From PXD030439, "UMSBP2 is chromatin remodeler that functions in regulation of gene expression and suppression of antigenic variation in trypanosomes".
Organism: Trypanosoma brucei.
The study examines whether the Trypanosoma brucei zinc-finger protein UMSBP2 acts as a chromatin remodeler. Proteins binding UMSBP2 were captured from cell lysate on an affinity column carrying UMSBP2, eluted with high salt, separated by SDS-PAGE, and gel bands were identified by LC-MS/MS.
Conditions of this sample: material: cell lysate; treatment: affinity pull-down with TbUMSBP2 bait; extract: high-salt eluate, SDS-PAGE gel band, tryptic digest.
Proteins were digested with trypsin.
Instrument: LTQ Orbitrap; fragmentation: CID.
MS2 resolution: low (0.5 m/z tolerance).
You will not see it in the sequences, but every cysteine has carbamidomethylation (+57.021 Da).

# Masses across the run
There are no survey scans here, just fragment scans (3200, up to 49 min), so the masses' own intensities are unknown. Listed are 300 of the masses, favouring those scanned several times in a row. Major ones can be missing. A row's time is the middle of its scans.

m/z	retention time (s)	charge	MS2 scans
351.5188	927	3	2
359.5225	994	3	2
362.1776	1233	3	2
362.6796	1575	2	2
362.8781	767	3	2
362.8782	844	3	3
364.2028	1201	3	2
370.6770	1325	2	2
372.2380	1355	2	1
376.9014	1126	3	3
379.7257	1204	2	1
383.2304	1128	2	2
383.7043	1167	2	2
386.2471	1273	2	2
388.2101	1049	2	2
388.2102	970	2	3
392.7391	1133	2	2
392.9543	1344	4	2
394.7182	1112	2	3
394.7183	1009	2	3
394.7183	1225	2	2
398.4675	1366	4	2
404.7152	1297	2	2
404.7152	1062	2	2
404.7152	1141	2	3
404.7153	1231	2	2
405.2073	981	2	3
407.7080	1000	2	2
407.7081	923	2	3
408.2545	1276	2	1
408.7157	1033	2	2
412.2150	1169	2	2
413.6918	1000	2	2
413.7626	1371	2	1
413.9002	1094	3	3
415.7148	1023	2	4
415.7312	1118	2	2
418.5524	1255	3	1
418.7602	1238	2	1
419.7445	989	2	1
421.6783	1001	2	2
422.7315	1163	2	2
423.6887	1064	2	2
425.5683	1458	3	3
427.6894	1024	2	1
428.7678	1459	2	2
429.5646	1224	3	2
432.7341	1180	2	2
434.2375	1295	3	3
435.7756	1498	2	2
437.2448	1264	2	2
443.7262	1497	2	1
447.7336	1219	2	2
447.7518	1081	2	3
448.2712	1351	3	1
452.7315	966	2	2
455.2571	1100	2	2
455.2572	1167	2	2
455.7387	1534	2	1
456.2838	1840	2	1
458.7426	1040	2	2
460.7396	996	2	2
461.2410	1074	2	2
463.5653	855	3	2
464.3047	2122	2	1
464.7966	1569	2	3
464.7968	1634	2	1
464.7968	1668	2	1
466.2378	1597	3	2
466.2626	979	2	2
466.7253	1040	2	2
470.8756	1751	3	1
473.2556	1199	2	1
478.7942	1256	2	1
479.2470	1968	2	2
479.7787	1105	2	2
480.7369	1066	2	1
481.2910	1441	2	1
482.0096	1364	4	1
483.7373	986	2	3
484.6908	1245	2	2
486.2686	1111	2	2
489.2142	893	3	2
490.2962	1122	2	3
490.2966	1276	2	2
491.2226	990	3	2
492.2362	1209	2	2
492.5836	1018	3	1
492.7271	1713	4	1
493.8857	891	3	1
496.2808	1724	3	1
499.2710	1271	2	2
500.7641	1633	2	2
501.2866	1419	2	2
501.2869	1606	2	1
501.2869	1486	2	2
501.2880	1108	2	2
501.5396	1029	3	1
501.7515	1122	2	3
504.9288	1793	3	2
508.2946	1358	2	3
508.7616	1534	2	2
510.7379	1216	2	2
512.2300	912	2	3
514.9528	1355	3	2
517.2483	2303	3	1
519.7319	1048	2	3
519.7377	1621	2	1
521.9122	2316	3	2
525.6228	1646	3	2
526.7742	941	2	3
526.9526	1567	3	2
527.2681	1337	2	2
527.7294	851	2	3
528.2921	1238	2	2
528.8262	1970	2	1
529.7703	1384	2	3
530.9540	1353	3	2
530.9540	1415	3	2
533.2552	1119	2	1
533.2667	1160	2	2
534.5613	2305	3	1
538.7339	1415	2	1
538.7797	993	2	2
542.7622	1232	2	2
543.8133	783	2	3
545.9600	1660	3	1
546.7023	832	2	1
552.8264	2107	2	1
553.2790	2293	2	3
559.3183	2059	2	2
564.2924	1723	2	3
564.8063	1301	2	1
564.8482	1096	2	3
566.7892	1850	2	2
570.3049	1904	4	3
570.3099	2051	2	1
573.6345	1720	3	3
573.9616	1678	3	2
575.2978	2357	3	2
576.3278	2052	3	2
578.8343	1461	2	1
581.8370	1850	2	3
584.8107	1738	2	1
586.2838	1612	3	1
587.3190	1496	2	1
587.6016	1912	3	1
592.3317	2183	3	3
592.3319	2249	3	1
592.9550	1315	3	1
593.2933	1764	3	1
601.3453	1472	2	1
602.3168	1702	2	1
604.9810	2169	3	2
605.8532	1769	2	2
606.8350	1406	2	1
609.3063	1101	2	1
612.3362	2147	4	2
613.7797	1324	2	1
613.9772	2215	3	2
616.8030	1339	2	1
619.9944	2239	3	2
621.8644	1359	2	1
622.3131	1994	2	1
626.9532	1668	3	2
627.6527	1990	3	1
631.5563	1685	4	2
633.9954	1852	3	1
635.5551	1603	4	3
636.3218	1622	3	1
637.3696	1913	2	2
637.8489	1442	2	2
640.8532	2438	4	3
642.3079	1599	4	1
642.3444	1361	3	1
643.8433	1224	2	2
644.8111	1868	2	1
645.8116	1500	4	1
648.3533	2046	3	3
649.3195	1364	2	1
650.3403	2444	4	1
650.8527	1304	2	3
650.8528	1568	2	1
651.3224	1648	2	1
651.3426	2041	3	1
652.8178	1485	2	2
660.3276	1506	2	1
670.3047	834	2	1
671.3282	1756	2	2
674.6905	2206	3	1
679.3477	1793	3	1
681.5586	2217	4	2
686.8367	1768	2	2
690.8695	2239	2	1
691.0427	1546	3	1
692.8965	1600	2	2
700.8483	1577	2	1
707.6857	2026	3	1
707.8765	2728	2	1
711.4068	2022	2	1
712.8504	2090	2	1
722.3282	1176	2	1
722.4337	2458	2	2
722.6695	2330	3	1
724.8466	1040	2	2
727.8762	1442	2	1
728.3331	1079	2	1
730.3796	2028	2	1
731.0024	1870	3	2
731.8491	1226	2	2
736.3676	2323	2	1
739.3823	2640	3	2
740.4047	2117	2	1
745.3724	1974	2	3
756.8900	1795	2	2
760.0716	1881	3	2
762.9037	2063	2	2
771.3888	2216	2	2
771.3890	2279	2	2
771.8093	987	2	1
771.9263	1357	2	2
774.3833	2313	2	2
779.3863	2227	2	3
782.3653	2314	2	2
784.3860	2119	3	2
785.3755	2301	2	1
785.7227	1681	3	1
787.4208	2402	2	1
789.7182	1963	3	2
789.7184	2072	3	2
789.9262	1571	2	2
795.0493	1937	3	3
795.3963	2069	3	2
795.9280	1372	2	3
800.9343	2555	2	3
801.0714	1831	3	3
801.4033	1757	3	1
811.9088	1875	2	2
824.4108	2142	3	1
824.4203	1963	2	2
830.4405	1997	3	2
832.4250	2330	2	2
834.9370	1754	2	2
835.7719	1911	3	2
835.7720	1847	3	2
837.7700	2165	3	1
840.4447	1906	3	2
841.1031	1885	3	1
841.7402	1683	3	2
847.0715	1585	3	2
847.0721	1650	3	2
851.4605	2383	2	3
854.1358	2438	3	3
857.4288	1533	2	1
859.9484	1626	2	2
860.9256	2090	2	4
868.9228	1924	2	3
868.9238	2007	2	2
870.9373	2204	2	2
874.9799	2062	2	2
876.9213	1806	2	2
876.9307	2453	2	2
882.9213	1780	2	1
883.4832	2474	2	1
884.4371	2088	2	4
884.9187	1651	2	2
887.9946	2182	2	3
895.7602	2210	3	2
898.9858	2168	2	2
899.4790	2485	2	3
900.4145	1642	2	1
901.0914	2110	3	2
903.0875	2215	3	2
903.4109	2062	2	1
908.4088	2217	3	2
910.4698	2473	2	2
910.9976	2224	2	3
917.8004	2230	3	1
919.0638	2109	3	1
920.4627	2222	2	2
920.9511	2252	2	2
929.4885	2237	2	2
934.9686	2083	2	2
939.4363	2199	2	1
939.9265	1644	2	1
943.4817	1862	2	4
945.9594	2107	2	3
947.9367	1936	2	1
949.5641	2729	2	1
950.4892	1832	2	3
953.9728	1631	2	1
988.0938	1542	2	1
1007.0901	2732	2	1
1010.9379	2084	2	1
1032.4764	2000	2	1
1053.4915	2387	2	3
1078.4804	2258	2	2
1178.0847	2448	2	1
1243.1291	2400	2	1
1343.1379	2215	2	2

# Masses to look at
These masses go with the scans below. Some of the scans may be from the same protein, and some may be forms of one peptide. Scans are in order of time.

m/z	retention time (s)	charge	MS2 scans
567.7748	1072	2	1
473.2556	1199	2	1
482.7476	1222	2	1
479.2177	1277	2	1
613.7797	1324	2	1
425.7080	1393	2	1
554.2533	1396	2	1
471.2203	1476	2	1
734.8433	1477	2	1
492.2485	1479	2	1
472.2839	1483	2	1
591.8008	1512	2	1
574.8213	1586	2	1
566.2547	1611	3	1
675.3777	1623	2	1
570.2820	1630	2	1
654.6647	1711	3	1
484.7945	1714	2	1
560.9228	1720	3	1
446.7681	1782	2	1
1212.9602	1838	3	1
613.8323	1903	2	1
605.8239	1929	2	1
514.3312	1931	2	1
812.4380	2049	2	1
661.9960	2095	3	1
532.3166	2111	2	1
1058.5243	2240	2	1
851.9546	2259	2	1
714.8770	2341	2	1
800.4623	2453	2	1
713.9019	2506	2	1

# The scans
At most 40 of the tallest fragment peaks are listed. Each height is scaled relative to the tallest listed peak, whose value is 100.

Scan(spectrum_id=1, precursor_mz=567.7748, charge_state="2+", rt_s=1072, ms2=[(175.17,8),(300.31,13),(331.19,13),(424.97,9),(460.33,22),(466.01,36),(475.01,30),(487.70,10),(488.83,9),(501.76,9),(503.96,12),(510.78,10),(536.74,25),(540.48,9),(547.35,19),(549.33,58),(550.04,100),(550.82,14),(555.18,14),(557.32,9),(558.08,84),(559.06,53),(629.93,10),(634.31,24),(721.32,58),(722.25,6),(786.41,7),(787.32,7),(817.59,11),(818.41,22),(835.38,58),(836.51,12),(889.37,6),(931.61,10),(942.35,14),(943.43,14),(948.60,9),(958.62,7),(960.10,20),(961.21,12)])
Call: DALNSSSEGVR 99%
What each peak is:
mz,ion
721.32,y7
835.38,y8
475.01,y9++
634.31,y6
818.41,y8-NH3
460.33,y4
547.35,y5
943.43,b10-NH3
942.35,b10-H2O
300.31,b3
331.19,y3
836.51,y8 isotope
948.60,y9
175.17,y1
786.41,b8-H2O
722.25,y7 isotope

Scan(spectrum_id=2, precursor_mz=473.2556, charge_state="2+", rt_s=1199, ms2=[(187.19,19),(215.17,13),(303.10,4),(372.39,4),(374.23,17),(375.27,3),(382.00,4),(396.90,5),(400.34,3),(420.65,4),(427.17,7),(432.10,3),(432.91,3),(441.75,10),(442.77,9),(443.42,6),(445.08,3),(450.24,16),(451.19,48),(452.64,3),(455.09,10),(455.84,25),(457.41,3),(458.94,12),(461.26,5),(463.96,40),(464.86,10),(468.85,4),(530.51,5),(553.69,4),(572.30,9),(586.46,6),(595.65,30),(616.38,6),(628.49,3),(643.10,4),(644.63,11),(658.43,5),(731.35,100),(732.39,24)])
Call: TIDEIAQR 98%
What each peak is:
mz,ion
731.35,y6
463.96,parent-H2O++
732.39,y6 isotope
187.19,a2
374.23,y3
215.17,b2
572.30,b5
616.38,y5
303.10,y2
375.27,y3 isotope

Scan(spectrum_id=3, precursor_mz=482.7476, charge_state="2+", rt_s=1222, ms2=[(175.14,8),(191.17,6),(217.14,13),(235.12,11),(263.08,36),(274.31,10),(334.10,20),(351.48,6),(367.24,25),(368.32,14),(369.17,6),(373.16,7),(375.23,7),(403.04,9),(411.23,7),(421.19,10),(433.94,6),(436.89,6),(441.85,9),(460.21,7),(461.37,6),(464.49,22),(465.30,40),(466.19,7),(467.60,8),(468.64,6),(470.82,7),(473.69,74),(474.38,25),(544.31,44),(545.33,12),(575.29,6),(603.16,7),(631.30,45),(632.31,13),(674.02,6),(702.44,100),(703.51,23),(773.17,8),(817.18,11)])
Call: FDASGNVVR 99%
What each peak is:
mz,ion
702.44,y7
473.69,parent-H2O++
631.30,y6
544.31,y5
263.08,b2
703.51,y7 isotope
334.10,b3
632.31,y6 isotope
545.33,y5 isotope
235.12,a2
274.31,y2
421.19,b4
175.14,y1
373.16,y3
460.21,b5-H2O
575.29,b6-NH3

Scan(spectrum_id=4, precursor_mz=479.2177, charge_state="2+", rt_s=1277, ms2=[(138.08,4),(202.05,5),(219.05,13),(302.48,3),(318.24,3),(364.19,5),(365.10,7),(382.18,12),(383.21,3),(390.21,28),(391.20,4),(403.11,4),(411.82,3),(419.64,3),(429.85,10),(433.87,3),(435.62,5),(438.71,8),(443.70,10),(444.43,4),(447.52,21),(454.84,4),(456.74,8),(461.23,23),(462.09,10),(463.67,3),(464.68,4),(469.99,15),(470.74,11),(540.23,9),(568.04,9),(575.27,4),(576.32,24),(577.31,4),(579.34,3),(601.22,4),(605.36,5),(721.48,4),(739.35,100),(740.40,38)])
Call: AM[+15.9949]YWSQR 99%
What each peak is:
mz,ion
739.35,y5
740.40,y5 isotope
390.21,y3
576.32,y4
469.99,parent-H2O++
219.05,b2
382.18,b3
443.70,y6++
540.23,a4
364.19,b3-H2O
577.31,y4 isotope
391.20,y3 isotope
383.21,b3 isotope

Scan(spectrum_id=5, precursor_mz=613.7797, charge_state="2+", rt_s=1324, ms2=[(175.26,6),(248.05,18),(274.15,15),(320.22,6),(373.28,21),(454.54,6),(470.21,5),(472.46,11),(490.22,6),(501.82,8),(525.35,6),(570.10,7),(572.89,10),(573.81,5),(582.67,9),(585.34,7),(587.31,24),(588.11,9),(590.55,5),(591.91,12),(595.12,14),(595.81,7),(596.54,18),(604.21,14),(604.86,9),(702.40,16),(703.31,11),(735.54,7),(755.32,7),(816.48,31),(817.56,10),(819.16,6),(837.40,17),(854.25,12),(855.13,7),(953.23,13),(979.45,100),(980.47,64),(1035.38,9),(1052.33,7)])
Call: SCYNDDVVVR 99%
What each peak is:
mz,ion
979.45,y8
980.47,y8 isotope
816.48,y7
587.31,y5
373.28,y3
248.05,b2
702.40,y6
274.15,y2
953.23,b8
854.25,b7
472.46,y4
817.56,y7 isotope
1035.38,b9-NH3
604.86,parent-H2O++
588.11,y5 isotope
570.10,y9++
855.13,b7 isotope
755.32,b6
1052.33,b9
490.22,y8++
525.35,b4
175.26,y1

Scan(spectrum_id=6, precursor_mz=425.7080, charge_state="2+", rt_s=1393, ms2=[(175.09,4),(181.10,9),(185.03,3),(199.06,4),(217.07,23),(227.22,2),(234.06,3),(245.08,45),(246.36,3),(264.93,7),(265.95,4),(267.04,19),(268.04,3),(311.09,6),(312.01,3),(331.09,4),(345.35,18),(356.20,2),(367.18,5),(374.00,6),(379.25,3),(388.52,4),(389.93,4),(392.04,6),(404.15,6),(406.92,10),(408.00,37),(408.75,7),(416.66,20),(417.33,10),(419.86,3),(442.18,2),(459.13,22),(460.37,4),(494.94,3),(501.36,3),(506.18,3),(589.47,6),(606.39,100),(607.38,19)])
Call: DEFNGLR 95%
What each peak is:
mz,ion
606.39,y5
245.08,b2
217.07,a2
459.13,y4
416.66,parent-H2O++
607.38,y5 isotope
345.35,y3
392.04,b3
175.09,y1
506.18,b4

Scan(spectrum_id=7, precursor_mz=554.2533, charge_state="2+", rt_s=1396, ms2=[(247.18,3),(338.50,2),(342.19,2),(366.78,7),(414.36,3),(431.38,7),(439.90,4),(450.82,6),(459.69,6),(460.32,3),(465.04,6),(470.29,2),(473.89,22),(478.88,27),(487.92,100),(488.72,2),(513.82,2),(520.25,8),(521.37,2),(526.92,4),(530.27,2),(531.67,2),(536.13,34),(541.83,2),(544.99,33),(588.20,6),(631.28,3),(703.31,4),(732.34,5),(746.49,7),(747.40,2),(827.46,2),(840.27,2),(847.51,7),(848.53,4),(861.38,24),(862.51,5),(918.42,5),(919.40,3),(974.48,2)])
Call: GPLHDPDELD 99%
What each peak is:
mz,ion
487.92,b9++
544.99,parent-H2O++
478.88,b9-H2O++
861.38,b8
520.25,b5
588.20,y5
732.34,b7
862.51,b8 isotope
703.31,y6
247.18,y2
840.27,y7
974.48,b9
521.37,b5 isotope

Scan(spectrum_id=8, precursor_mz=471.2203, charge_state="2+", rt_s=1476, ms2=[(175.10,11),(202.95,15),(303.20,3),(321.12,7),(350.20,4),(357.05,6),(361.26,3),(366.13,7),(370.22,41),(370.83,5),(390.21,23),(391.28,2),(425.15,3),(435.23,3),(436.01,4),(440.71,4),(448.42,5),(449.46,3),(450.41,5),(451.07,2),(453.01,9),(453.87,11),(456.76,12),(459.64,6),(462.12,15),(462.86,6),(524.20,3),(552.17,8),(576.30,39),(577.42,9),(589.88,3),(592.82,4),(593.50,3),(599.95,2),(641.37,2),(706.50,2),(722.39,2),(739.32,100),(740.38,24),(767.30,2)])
Relative to scan 4, this peptide measures about 15.99 Da lighter. The peaks in common include that scan's y3, y4 and y5. Shifted by that mass: that scan's b2 to 202.95, b3 to 366.13.
Call: AMYWSQR 99%
What each peak is:
mz,ion
739.32,y5
370.22,y5++
576.30,y4
740.38,y5 isotope
390.21,y3
202.95,b2
462.12,parent-H2O++
175.10,y1 or a2
577.42,y4 isotope
552.17,b4
366.13,b3
303.20,y2
524.20,a4
391.28,y3 isotope
767.30,b6
722.39,y5-NH3

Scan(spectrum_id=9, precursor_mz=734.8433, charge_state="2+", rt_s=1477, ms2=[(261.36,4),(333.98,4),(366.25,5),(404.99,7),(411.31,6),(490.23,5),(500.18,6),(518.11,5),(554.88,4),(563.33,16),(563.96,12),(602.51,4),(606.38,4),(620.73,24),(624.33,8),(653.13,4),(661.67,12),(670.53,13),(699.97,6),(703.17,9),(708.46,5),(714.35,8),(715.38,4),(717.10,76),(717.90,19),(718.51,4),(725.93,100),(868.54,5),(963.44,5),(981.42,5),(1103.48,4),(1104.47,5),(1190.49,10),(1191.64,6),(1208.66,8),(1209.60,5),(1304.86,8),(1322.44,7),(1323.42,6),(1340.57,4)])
Call: QEETINGYLCNK 70%
What each peak is:
mz,ion
725.93,parent-H2O++
1190.49,b10-H2O
1208.66,b10
963.44,y8-H2O
1209.60,b10 isotope
868.54,y7
981.42,y8
1340.57,y11
261.36,y2
606.38,y10++

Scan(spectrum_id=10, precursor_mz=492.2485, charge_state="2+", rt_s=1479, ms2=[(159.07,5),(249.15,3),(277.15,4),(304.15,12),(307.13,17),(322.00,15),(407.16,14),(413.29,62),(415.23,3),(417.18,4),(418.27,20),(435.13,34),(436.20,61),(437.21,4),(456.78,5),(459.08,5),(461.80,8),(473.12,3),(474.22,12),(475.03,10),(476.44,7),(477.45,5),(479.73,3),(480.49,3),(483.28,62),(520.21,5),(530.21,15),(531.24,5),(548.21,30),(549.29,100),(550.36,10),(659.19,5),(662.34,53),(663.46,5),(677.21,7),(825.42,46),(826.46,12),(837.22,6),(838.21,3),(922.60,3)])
Call: ASYLLECK 99%
What each peak is:
mz,ion
549.29,y4
483.28,parent-H2O++
413.29,y6++
436.20,y3
662.34,y5
825.42,y6
435.13,b4
548.21,b5
418.27,y3-H2O
307.13,y2
322.00,b3
530.21,b5-H2O
407.16,a4
304.15,b3-H2O
826.46,y6 isotope
550.36,y4 isotope
677.21,b6
837.22,b7
520.21,a5
663.46,y5 isotope
456.78,y7++
159.07,b2
659.19,b6-H2O
437.21,y3 isotope
417.18,b4-H2O
838.21,b7 isotope

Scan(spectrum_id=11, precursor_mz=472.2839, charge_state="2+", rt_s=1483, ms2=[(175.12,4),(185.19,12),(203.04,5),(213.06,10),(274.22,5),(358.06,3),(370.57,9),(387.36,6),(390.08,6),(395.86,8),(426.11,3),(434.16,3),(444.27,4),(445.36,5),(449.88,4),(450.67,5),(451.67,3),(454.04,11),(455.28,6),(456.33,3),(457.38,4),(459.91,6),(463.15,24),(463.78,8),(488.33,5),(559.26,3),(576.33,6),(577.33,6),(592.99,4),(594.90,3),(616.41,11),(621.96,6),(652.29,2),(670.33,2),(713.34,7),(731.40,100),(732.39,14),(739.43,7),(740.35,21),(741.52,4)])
Call: VIDGATLVR 99%
What each peak is:
mz,ion
731.40,y7
463.15,parent-H2O++
732.39,y7 isotope
185.19,a2
616.41,y6
213.06,b2
713.34,y7-H2O
387.36,y3
274.22,y2
488.33,y4
175.12,y1
652.29,b7-H2O
670.33,b7

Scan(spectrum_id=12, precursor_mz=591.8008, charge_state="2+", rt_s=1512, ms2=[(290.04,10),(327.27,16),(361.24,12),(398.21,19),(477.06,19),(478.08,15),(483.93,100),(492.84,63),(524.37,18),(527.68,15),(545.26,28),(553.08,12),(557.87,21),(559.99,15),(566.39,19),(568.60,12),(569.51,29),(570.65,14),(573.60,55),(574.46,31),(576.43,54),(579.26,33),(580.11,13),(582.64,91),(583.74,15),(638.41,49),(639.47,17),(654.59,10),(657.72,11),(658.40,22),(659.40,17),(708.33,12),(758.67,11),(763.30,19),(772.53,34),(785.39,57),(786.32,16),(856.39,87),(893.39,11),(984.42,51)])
Call: VVQAFNYADR 99%
What each peak is:
mz,ion
582.64,parent-H2O++
856.39,y7
492.84,y8++
785.39,y6
984.42,y8
638.41,y5
545.26,b5
398.21,b4
524.37,y4
639.47,y5 isotope
327.27,b3
786.32,y6 isotope
361.24,y3
893.39,b8
290.04,y2

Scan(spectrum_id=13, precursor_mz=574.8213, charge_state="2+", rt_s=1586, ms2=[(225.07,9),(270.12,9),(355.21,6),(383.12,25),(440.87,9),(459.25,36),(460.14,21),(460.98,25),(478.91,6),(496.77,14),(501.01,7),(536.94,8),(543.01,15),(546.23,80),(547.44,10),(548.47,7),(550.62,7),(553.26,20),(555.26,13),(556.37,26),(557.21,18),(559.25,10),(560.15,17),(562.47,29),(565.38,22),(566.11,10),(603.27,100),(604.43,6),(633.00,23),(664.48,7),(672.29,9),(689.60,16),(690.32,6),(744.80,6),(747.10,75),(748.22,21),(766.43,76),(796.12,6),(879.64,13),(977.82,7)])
Call: GVLLYGSPGTGK 99%
What each peak is:
mz,ion
603.27,y7
546.23,y6 or b5
766.43,y8
459.25,y5
383.12,b4
496.77,y10++
270.12,b3
672.29,b7-H2O
690.32,b7
355.21,a4
604.43,y7 isotope

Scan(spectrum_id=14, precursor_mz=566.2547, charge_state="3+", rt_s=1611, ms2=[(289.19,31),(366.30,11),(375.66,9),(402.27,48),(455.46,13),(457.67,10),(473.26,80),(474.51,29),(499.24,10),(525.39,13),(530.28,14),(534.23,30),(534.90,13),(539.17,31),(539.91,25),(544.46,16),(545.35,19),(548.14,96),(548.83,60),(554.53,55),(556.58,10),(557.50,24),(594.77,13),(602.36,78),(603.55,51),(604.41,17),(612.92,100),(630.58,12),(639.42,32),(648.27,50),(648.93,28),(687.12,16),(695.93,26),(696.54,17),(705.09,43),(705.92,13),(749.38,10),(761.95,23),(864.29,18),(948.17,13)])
Call: M[+15.9949]HTLSSCDFEALNR 99%
What each peak is:
mz,ion
612.92,b10++
548.14,b9++
473.26,y4
602.36,y5
648.27,b11++
402.27,y3
705.09,b12++
639.42,b11-H2O++
289.19,y2
695.93,b12-H2O++
761.95,b13++
556.58,y9++
749.38,y6
499.24,b4

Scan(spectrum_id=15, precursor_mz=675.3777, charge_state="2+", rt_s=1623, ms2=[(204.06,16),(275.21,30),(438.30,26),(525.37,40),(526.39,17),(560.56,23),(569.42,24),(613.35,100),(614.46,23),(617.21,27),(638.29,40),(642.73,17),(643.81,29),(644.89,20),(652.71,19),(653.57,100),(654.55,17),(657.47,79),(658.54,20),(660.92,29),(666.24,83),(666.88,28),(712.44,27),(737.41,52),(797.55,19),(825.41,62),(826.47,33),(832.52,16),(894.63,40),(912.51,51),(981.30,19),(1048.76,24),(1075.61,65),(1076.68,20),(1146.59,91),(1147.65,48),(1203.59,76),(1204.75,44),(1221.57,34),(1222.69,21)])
Call: VLREDVLSYAGK 99%
What each peak is:
mz,ion
613.35,b5
1146.59,b10
666.24,parent-H2O++
1203.59,b11
1075.61,b9
825.41,b7
737.41,y7
912.51,b8
1147.65,b10 isotope
1204.75,b11 isotope
525.37,y5
638.29,y6
826.47,b7 isotope
275.21,y3
712.44,b6
438.30,y4
569.42,y10++
614.46,b5 isotope
1076.68,b9 isotope
526.39,y5 isotope
204.06,y2

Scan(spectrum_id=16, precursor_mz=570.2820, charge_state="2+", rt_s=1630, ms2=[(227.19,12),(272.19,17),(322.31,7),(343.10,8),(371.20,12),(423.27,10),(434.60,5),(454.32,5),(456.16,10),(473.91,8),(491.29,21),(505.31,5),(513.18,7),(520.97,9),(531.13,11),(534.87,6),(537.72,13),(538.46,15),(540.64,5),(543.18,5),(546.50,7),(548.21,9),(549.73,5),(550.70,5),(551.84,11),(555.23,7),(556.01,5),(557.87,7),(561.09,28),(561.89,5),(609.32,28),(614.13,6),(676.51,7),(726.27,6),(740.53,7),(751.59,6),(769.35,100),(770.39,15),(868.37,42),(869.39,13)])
Call: TGLVCADTFR 99%
What each peak is:
mz,ion
769.35,y6
868.37,y7
609.32,y5
491.29,y8++
272.19,b3
770.39,y6 isotope
538.46,y4
869.39,y7 isotope
371.20,b4
531.13,b5
423.27,y3
513.18,b5-H2O
322.31,y2

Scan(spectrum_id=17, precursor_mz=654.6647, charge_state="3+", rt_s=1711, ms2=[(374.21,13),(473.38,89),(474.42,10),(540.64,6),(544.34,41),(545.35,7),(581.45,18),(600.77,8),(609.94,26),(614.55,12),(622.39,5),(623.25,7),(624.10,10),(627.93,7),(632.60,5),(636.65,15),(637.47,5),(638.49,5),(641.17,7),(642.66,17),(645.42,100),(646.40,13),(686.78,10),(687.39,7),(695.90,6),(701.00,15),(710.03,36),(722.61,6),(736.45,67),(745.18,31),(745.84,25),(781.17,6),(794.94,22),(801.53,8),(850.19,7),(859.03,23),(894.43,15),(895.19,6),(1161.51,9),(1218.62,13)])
Call: VYVAHEDFAEGVTAVQAR 99%
What each peak is:
mz,ion
645.42,y6
473.38,y4
736.45,b14-H2O++
544.34,y5
710.03,b13++
745.18,b14++
609.94,b11++
859.03,b16++
794.94,b15++
581.45,b10++
701.00,b13-H2O++
894.43,b17++
374.21,y3
1218.62,b11
646.40,y6 isotope
474.42,y4 isotope
1161.51,b10
801.53,y8
600.77,b11-H2O++
545.35,y5 isotope
632.60,y12++

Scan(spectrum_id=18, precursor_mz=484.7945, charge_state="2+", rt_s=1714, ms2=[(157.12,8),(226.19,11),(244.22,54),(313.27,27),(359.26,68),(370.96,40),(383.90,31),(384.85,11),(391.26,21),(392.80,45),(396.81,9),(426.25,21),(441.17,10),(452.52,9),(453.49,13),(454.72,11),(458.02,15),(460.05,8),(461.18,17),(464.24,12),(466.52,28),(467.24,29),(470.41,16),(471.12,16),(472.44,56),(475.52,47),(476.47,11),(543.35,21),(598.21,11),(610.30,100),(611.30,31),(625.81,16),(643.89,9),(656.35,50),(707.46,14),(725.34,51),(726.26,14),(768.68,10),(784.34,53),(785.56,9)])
Call: AIQLALDPK 99%
What each peak is:
mz,ion
610.30,b6
359.26,y3
472.44,y4
244.22,y2
784.34,y7
725.34,b7
656.35,y6
475.52,parent-H2O++
392.80,y7++
611.30,b6 isotope
313.27,b3
543.35,y5
426.25,b4
707.46,b7-H2O
726.26,b7 isotope
226.19,y2-H2O
157.12,a2

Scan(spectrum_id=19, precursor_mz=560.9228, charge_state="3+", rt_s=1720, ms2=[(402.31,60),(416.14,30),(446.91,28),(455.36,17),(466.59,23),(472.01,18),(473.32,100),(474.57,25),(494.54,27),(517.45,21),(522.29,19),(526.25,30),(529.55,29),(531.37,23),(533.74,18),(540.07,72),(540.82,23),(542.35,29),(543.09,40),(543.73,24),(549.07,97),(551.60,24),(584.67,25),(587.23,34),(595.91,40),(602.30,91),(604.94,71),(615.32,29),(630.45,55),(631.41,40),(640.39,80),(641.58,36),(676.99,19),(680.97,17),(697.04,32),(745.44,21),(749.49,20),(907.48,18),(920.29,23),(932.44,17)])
Against scan 14, the neutral mass is about 16.00 Da lighter. Shared peaks include that scan's y3, y4, y5 and y6. Moved by the same mass, divided by the ion's charge: that scan's b9++ to 540.07, b10++ to 604.94, b11++ to 640.39, b12++ to 697.04.
Call: MHTLSSCDFEALNR 90%
What each peak is:
mz,ion
473.32,y4
602.30,y5
640.39,b11++
540.07,b9++
604.94,b10++
402.31,y3
697.04,b12++
542.35,a5
531.37,b9-H2O++
466.59,b8++
517.45,y13+++
749.49,y6
932.44,b8
455.36,y4-H2O or a4

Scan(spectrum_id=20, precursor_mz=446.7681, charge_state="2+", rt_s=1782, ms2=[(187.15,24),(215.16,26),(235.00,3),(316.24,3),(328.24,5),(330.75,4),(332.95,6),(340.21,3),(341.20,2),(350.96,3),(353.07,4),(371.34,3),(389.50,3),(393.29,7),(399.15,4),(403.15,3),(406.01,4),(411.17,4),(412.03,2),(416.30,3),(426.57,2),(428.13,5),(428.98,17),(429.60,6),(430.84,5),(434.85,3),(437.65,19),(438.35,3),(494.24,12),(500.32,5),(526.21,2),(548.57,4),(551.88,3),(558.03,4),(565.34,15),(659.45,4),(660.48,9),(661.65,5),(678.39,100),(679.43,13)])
Call: TILATAFR 98%
What each peak is:
mz,ion
678.39,y6
215.16,b2
187.15,a2
437.65,parent-H2O++
565.34,y5
679.43,y6 isotope
494.24,y4
660.48,y6-H2O
393.29,y3
500.32,b5
328.24,b3

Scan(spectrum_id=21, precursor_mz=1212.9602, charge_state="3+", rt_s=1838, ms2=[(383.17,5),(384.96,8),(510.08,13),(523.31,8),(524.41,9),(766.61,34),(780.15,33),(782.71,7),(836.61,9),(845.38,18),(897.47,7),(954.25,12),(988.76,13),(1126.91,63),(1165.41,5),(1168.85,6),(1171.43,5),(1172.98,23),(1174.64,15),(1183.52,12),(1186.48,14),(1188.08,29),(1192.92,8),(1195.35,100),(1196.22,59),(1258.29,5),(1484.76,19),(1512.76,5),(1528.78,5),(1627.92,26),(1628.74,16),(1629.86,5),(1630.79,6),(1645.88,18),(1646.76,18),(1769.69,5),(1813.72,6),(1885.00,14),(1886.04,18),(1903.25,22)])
Call: no peptide assigned

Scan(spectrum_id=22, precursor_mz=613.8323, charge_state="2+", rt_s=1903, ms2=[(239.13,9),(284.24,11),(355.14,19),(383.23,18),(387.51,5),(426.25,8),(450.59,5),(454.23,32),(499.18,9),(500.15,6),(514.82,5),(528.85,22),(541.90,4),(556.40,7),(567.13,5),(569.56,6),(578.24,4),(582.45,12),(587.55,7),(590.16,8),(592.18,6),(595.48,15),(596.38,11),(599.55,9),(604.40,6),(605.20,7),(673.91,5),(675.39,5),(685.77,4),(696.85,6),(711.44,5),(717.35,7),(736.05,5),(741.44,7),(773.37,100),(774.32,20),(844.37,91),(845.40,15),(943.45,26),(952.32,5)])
Call: AVLVAPDEWAR 99%
What each peak is:
mz,ion
773.37,y6
844.37,y7
454.23,b5
943.45,y8
528.85,y9++
774.32,y6 isotope
383.23,b4
845.40,y7 isotope
284.24,b3
426.25,a5
578.24,y10++

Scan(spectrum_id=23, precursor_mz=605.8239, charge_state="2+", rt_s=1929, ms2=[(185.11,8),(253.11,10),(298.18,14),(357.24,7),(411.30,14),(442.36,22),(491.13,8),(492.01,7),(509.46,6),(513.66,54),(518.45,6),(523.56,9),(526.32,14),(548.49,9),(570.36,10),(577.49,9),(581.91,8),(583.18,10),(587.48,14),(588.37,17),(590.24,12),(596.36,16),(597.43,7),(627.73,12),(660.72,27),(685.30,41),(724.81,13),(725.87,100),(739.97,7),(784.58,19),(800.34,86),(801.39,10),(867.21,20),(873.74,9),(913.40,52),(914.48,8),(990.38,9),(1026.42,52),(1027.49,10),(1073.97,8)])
Call: AIILDPDYYK 99%
What each peak is:
mz,ion
800.34,y6
513.66,y8++
1026.42,y8
913.40,y7
685.30,y5
588.37,y4
526.32,b5
411.30,b4
298.18,b3
801.39,y6 isotope
1027.49,y8 isotope
570.36,y9++
185.11,b2
914.48,y7 isotope

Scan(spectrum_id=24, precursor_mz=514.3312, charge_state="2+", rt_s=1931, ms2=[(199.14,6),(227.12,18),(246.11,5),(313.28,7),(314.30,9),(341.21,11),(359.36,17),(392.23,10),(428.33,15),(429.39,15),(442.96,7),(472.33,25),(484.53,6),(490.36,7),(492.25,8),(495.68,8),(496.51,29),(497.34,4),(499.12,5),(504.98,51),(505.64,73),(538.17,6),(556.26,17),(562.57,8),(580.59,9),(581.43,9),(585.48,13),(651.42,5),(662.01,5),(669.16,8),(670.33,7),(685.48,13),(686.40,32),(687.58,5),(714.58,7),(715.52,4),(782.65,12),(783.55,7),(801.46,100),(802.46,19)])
Call: ILSEIIIAR 99%
What each peak is:
mz,ion
801.46,y7
505.64,parent-H2O++
472.33,y4
802.46,y7 isotope
227.12,b2
556.26,b5
359.36,y3
585.48,y5
782.65,b7
341.21,y3-H2O
314.30,b3
714.58,y6
199.14,a2
651.42,b6-H2O
246.11,y2

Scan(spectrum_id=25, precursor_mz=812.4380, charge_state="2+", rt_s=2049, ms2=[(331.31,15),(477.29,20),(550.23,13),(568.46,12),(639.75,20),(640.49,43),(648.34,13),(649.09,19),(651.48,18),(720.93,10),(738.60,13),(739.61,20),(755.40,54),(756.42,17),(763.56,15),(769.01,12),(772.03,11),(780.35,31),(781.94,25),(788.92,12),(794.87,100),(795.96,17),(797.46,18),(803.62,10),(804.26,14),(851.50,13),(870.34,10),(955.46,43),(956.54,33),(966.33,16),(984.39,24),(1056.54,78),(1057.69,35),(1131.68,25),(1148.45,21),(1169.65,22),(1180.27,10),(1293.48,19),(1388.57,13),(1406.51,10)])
Call: FYGSLTEADPVIIAK 99%
What each peak is:
mz,ion
1056.54,y10
755.40,y7
640.49,y6
955.46,y9
1057.69,y10 isotope
956.54,y9 isotope
780.35,b7-H2O
984.39,b9
1169.65,y11
1293.48,b12
756.42,y7 isotope
966.33,b9-H2O
331.31,y3
648.34,y13-H2O++
550.23,b5-H2O
803.62,parent-H2O++

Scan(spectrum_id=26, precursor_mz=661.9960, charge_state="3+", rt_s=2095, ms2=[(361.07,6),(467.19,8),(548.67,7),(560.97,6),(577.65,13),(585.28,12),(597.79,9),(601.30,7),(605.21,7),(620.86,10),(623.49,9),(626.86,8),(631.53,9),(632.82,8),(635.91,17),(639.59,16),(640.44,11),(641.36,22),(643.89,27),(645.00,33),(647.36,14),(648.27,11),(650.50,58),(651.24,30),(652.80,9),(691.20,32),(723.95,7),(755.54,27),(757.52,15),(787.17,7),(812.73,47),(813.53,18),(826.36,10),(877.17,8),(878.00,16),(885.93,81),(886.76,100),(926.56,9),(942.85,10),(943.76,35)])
Call: VNFNEAGVFESIESEGKK 99%
What each peak is:
mz,ion
885.93,y16++
812.73,y15++
691.20,y13++
755.54,y14++
577.65,y10++
942.85,y17++
597.79,b11++
626.86,y11++
361.07,b3

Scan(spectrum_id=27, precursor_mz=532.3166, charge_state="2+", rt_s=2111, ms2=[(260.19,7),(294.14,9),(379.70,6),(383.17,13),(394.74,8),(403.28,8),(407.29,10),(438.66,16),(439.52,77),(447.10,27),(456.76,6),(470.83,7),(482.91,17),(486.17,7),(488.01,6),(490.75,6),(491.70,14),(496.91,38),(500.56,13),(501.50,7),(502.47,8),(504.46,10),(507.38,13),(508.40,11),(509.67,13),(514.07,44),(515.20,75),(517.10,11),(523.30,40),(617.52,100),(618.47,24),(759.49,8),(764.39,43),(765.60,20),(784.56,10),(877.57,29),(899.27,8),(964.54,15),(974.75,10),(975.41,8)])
Call: VSLM[+15.9949]PLFIK 99%
What each peak is:
mz,ion
617.52,y5
439.52,y7++
764.39,y6
523.30,parent-H2O++
877.57,y7
447.10,b4
618.47,y5 isotope
482.91,y8++
964.54,y8
383.17,y6++
407.29,y3
260.19,y2

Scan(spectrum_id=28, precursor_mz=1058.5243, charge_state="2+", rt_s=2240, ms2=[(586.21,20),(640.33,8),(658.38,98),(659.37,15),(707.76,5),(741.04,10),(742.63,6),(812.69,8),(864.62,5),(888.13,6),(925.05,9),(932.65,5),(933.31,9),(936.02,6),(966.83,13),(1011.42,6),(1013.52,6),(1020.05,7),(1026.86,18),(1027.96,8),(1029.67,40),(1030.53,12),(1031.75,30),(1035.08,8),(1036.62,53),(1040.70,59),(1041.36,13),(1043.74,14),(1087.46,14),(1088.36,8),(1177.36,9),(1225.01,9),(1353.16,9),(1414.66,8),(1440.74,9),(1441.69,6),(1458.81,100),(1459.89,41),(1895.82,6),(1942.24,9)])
Call: unidentified

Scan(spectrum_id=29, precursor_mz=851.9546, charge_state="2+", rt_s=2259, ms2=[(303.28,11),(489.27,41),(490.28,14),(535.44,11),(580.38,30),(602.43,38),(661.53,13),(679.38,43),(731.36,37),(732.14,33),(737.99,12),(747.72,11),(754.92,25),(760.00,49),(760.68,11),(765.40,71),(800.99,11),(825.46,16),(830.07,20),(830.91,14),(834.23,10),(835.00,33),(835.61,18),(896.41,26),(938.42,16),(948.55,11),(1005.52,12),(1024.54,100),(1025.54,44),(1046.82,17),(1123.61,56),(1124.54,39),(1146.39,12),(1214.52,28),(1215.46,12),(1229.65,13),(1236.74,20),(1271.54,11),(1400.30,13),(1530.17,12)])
Call: LAGPQLVQMYIGEGAR 99%
What each peak is:
mz,ion
1024.54,y9
765.40,y7
1123.61,y10
760.00,y14++
1025.54,y9 isotope
679.38,b7
489.27,y5
1124.54,y10 isotope
602.43,y6
731.36,y13++
580.38,b6
896.41,y8
1236.74,y11
938.42,b9
490.28,y5 isotope
661.53,b7-H2O
303.28,y3

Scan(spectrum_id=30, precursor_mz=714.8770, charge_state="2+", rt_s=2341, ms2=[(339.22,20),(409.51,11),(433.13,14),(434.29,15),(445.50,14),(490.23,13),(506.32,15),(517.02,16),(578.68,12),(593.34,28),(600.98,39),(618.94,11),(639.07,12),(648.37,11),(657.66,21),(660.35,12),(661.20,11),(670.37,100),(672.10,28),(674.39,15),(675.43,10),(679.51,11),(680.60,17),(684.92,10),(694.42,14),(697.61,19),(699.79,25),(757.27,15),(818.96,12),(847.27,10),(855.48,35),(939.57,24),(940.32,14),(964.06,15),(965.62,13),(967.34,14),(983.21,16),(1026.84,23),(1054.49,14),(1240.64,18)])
Call: CLESPGLLIAGEVA 90%
What each peak is:
mz,ion
672.10,y7
939.57,y10
1240.64,b12
757.27,b7
1054.49,b10
490.23,b4

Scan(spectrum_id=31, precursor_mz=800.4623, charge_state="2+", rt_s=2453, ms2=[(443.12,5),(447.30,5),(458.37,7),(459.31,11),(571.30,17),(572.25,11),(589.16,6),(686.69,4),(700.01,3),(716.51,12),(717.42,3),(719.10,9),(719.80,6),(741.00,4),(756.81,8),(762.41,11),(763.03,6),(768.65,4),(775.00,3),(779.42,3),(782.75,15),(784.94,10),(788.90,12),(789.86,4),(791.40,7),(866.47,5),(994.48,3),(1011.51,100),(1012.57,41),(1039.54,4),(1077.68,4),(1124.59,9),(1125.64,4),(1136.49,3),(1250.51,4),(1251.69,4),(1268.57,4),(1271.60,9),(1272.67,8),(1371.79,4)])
Call: QTVFLPVVGLVDANK 99%
What each peak is:
mz,ion
1011.51,y10
1012.57,y10 isotope
571.30,b5-H2O
716.51,y7
459.31,b4-NH3
1271.60,y12
1124.59,y11
1272.67,y12 isotope
791.40,parent-H2O++
589.16,b5
866.47,b8-H2O
447.30,y4
1251.69,b12-NH3
1250.51,b12-H2O
1268.57,b12
994.48,y10-NH3
1136.49,b11-NH3
717.42,y7 isotope

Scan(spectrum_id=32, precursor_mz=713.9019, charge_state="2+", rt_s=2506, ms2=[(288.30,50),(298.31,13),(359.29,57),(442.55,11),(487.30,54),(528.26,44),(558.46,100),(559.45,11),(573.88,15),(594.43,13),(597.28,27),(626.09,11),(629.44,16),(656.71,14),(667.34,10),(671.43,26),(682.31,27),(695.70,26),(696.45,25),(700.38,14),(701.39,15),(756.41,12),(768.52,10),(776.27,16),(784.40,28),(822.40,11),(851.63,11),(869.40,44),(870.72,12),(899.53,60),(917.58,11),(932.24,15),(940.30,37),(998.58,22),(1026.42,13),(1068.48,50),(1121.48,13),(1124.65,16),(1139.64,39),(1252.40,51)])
Call: LDEAVDLLAQALR 99%
What each peak is:
mz,ion
558.46,y5
899.53,y8
359.29,y3
487.30,y4
288.30,y2
1068.48,b10
528.26,b5
869.40,b8
1139.64,b11
940.30,b9
784.40,y7
671.43,y6
998.58,y9
1121.48,b11-H2O
756.41,b7
559.45,y5 isotope

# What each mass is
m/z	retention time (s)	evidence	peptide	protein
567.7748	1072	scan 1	DALNSSSEGVR	Tb05.45E22.630
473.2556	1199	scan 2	TIDEIAQR	Tb06.4M18.280
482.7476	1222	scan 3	FDASGNVVR	Tb05.45E22.630
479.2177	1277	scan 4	AM[+15.9949]YWSQR	Tb03.5L5.520
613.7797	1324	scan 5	SCYNDDVVVR	Tb05.45E22.630
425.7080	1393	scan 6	DEFNGLR	Tb03.5L5.520
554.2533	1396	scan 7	GPLHDPDELD	Tb03.5L5.520
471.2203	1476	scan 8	AMYWSQR	Tb03.5L5.520
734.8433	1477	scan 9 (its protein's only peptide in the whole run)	QEETINGYLCNK (uncertain)	Tb03.48O8.560, if the peptide is right (rests on one peptide)
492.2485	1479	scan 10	ASYLLECK	Tb03.5L5.520
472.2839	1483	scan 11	VIDGATLVR	Tb05.45E22.630
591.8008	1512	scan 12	VVQAFNYADR	Tb06.4M18.280
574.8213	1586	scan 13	GVLLYGSPGTGK	Tb07.22O10.660
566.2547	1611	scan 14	M[+15.9949]HTLSSCDFEALNR	Tb03.5L5.520
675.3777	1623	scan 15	VLREDVLSYAGK	Tb05.45E22.630
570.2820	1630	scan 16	TGLVCADTFR	Signal recognition particle 54 kDa protein (Q385M8)
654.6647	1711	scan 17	VYVAHEDFAEGVTAVQAR	Tb07.22O10.660
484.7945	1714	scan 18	AIQLALDPK	Cns1/TTC4 wheel domain-containing protein (Q389K2)
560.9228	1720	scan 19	MHTLSSCDFEALNR	Tb03.5L5.520
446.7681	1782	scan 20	TILATAFR	Lanosterol 14-alpha-demethylase (Q385E8)
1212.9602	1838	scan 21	unassigned	-
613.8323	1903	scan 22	AVLVAPDEWAR	Tb06.4M18.280
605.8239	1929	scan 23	AIILDPDYYK	Cns1/TTC4 wheel domain-containing protein (Q389K2)
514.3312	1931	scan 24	ILSEIIIAR	Lanosterol 14-alpha-demethylase (Q385E8)
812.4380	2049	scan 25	FYGSLTEADPVIIAK	Signal recognition particle 54 kDa protein (Q385M8)
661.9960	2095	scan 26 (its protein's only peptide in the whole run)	VNFNEAGVFESIESEGKK	Tb03.48K5.180 (rests on one peptide)
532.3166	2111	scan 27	VSLM[+15.9949]PLFIK	Tb05.45E22.630
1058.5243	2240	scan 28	unassigned	-
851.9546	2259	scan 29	LAGPQLVQMYIGEGAR	Tb07.22O10.660
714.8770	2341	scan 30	CLESPGLLIAGEVA	Tb05.45E22.630
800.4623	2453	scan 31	QTVFLPVVGLVDANK	Tb07.22O10.660
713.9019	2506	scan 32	LDEAVDLLAQALR	Tb03.5L5.520

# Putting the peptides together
- Scans 1, 3, 5, 11, 15, 27 and 30: 7 peptides of Dihydrolipoamide acetyltransferase component of pyruvate dehydrogenase complex (Tb05.45E22.630, Q57Z16). These scans cover residues 183-204, 246-256, 261-269, 388-396, 410-418 and 426-439 of its 439 residues.
- Scans 2, 12 and 22: 3 peptides of histidine--tRNA ligase (Tb06.4M18.280, Q584V0). These scans cover residues 271-278, 421-430 and 436-446 of its 477 residues.
- Scans 4, 6, 7, 8, 10, 14, 19 and 32: 6 peptides of Hsc70-interacting protein (Hip), putative (Tb03.5L5.520, Q580U1). These scans cover residues 1-14, 29-35, 115-127, 133-147 and 375-384 of its 384 residues.
- Scans 13, 17, 29 and 31: 4 peptides of Proteasome regulatory ATPase subunit 5 (Tb07.22O10.660, Q57XL9). These scans cover residues 135-149, 227-238, 256-271 and 419-436 of its 445 residues.
- Scans 16 and 25: 2 peptides of Signal recognition particle 54 kDa protein (Tb11.02.3070, Q385M8). These scans cover residues 132-141 and 159-173 of its 487 residues.
- Scans 18 and 23: 2 peptides of Cns1/TTC4 wheel domain-containing protein (Tb10.26.0570, Q389K2). These scans cover residues 134-142 and 198-207 of its 431 residues.
- Scans 20 and 24: 2 peptides of Lanosterol 14-alpha-demethylase (Tb11.02.4080, Q385E8). These scans cover residues 239-247 and 434-441 of its 481 residues.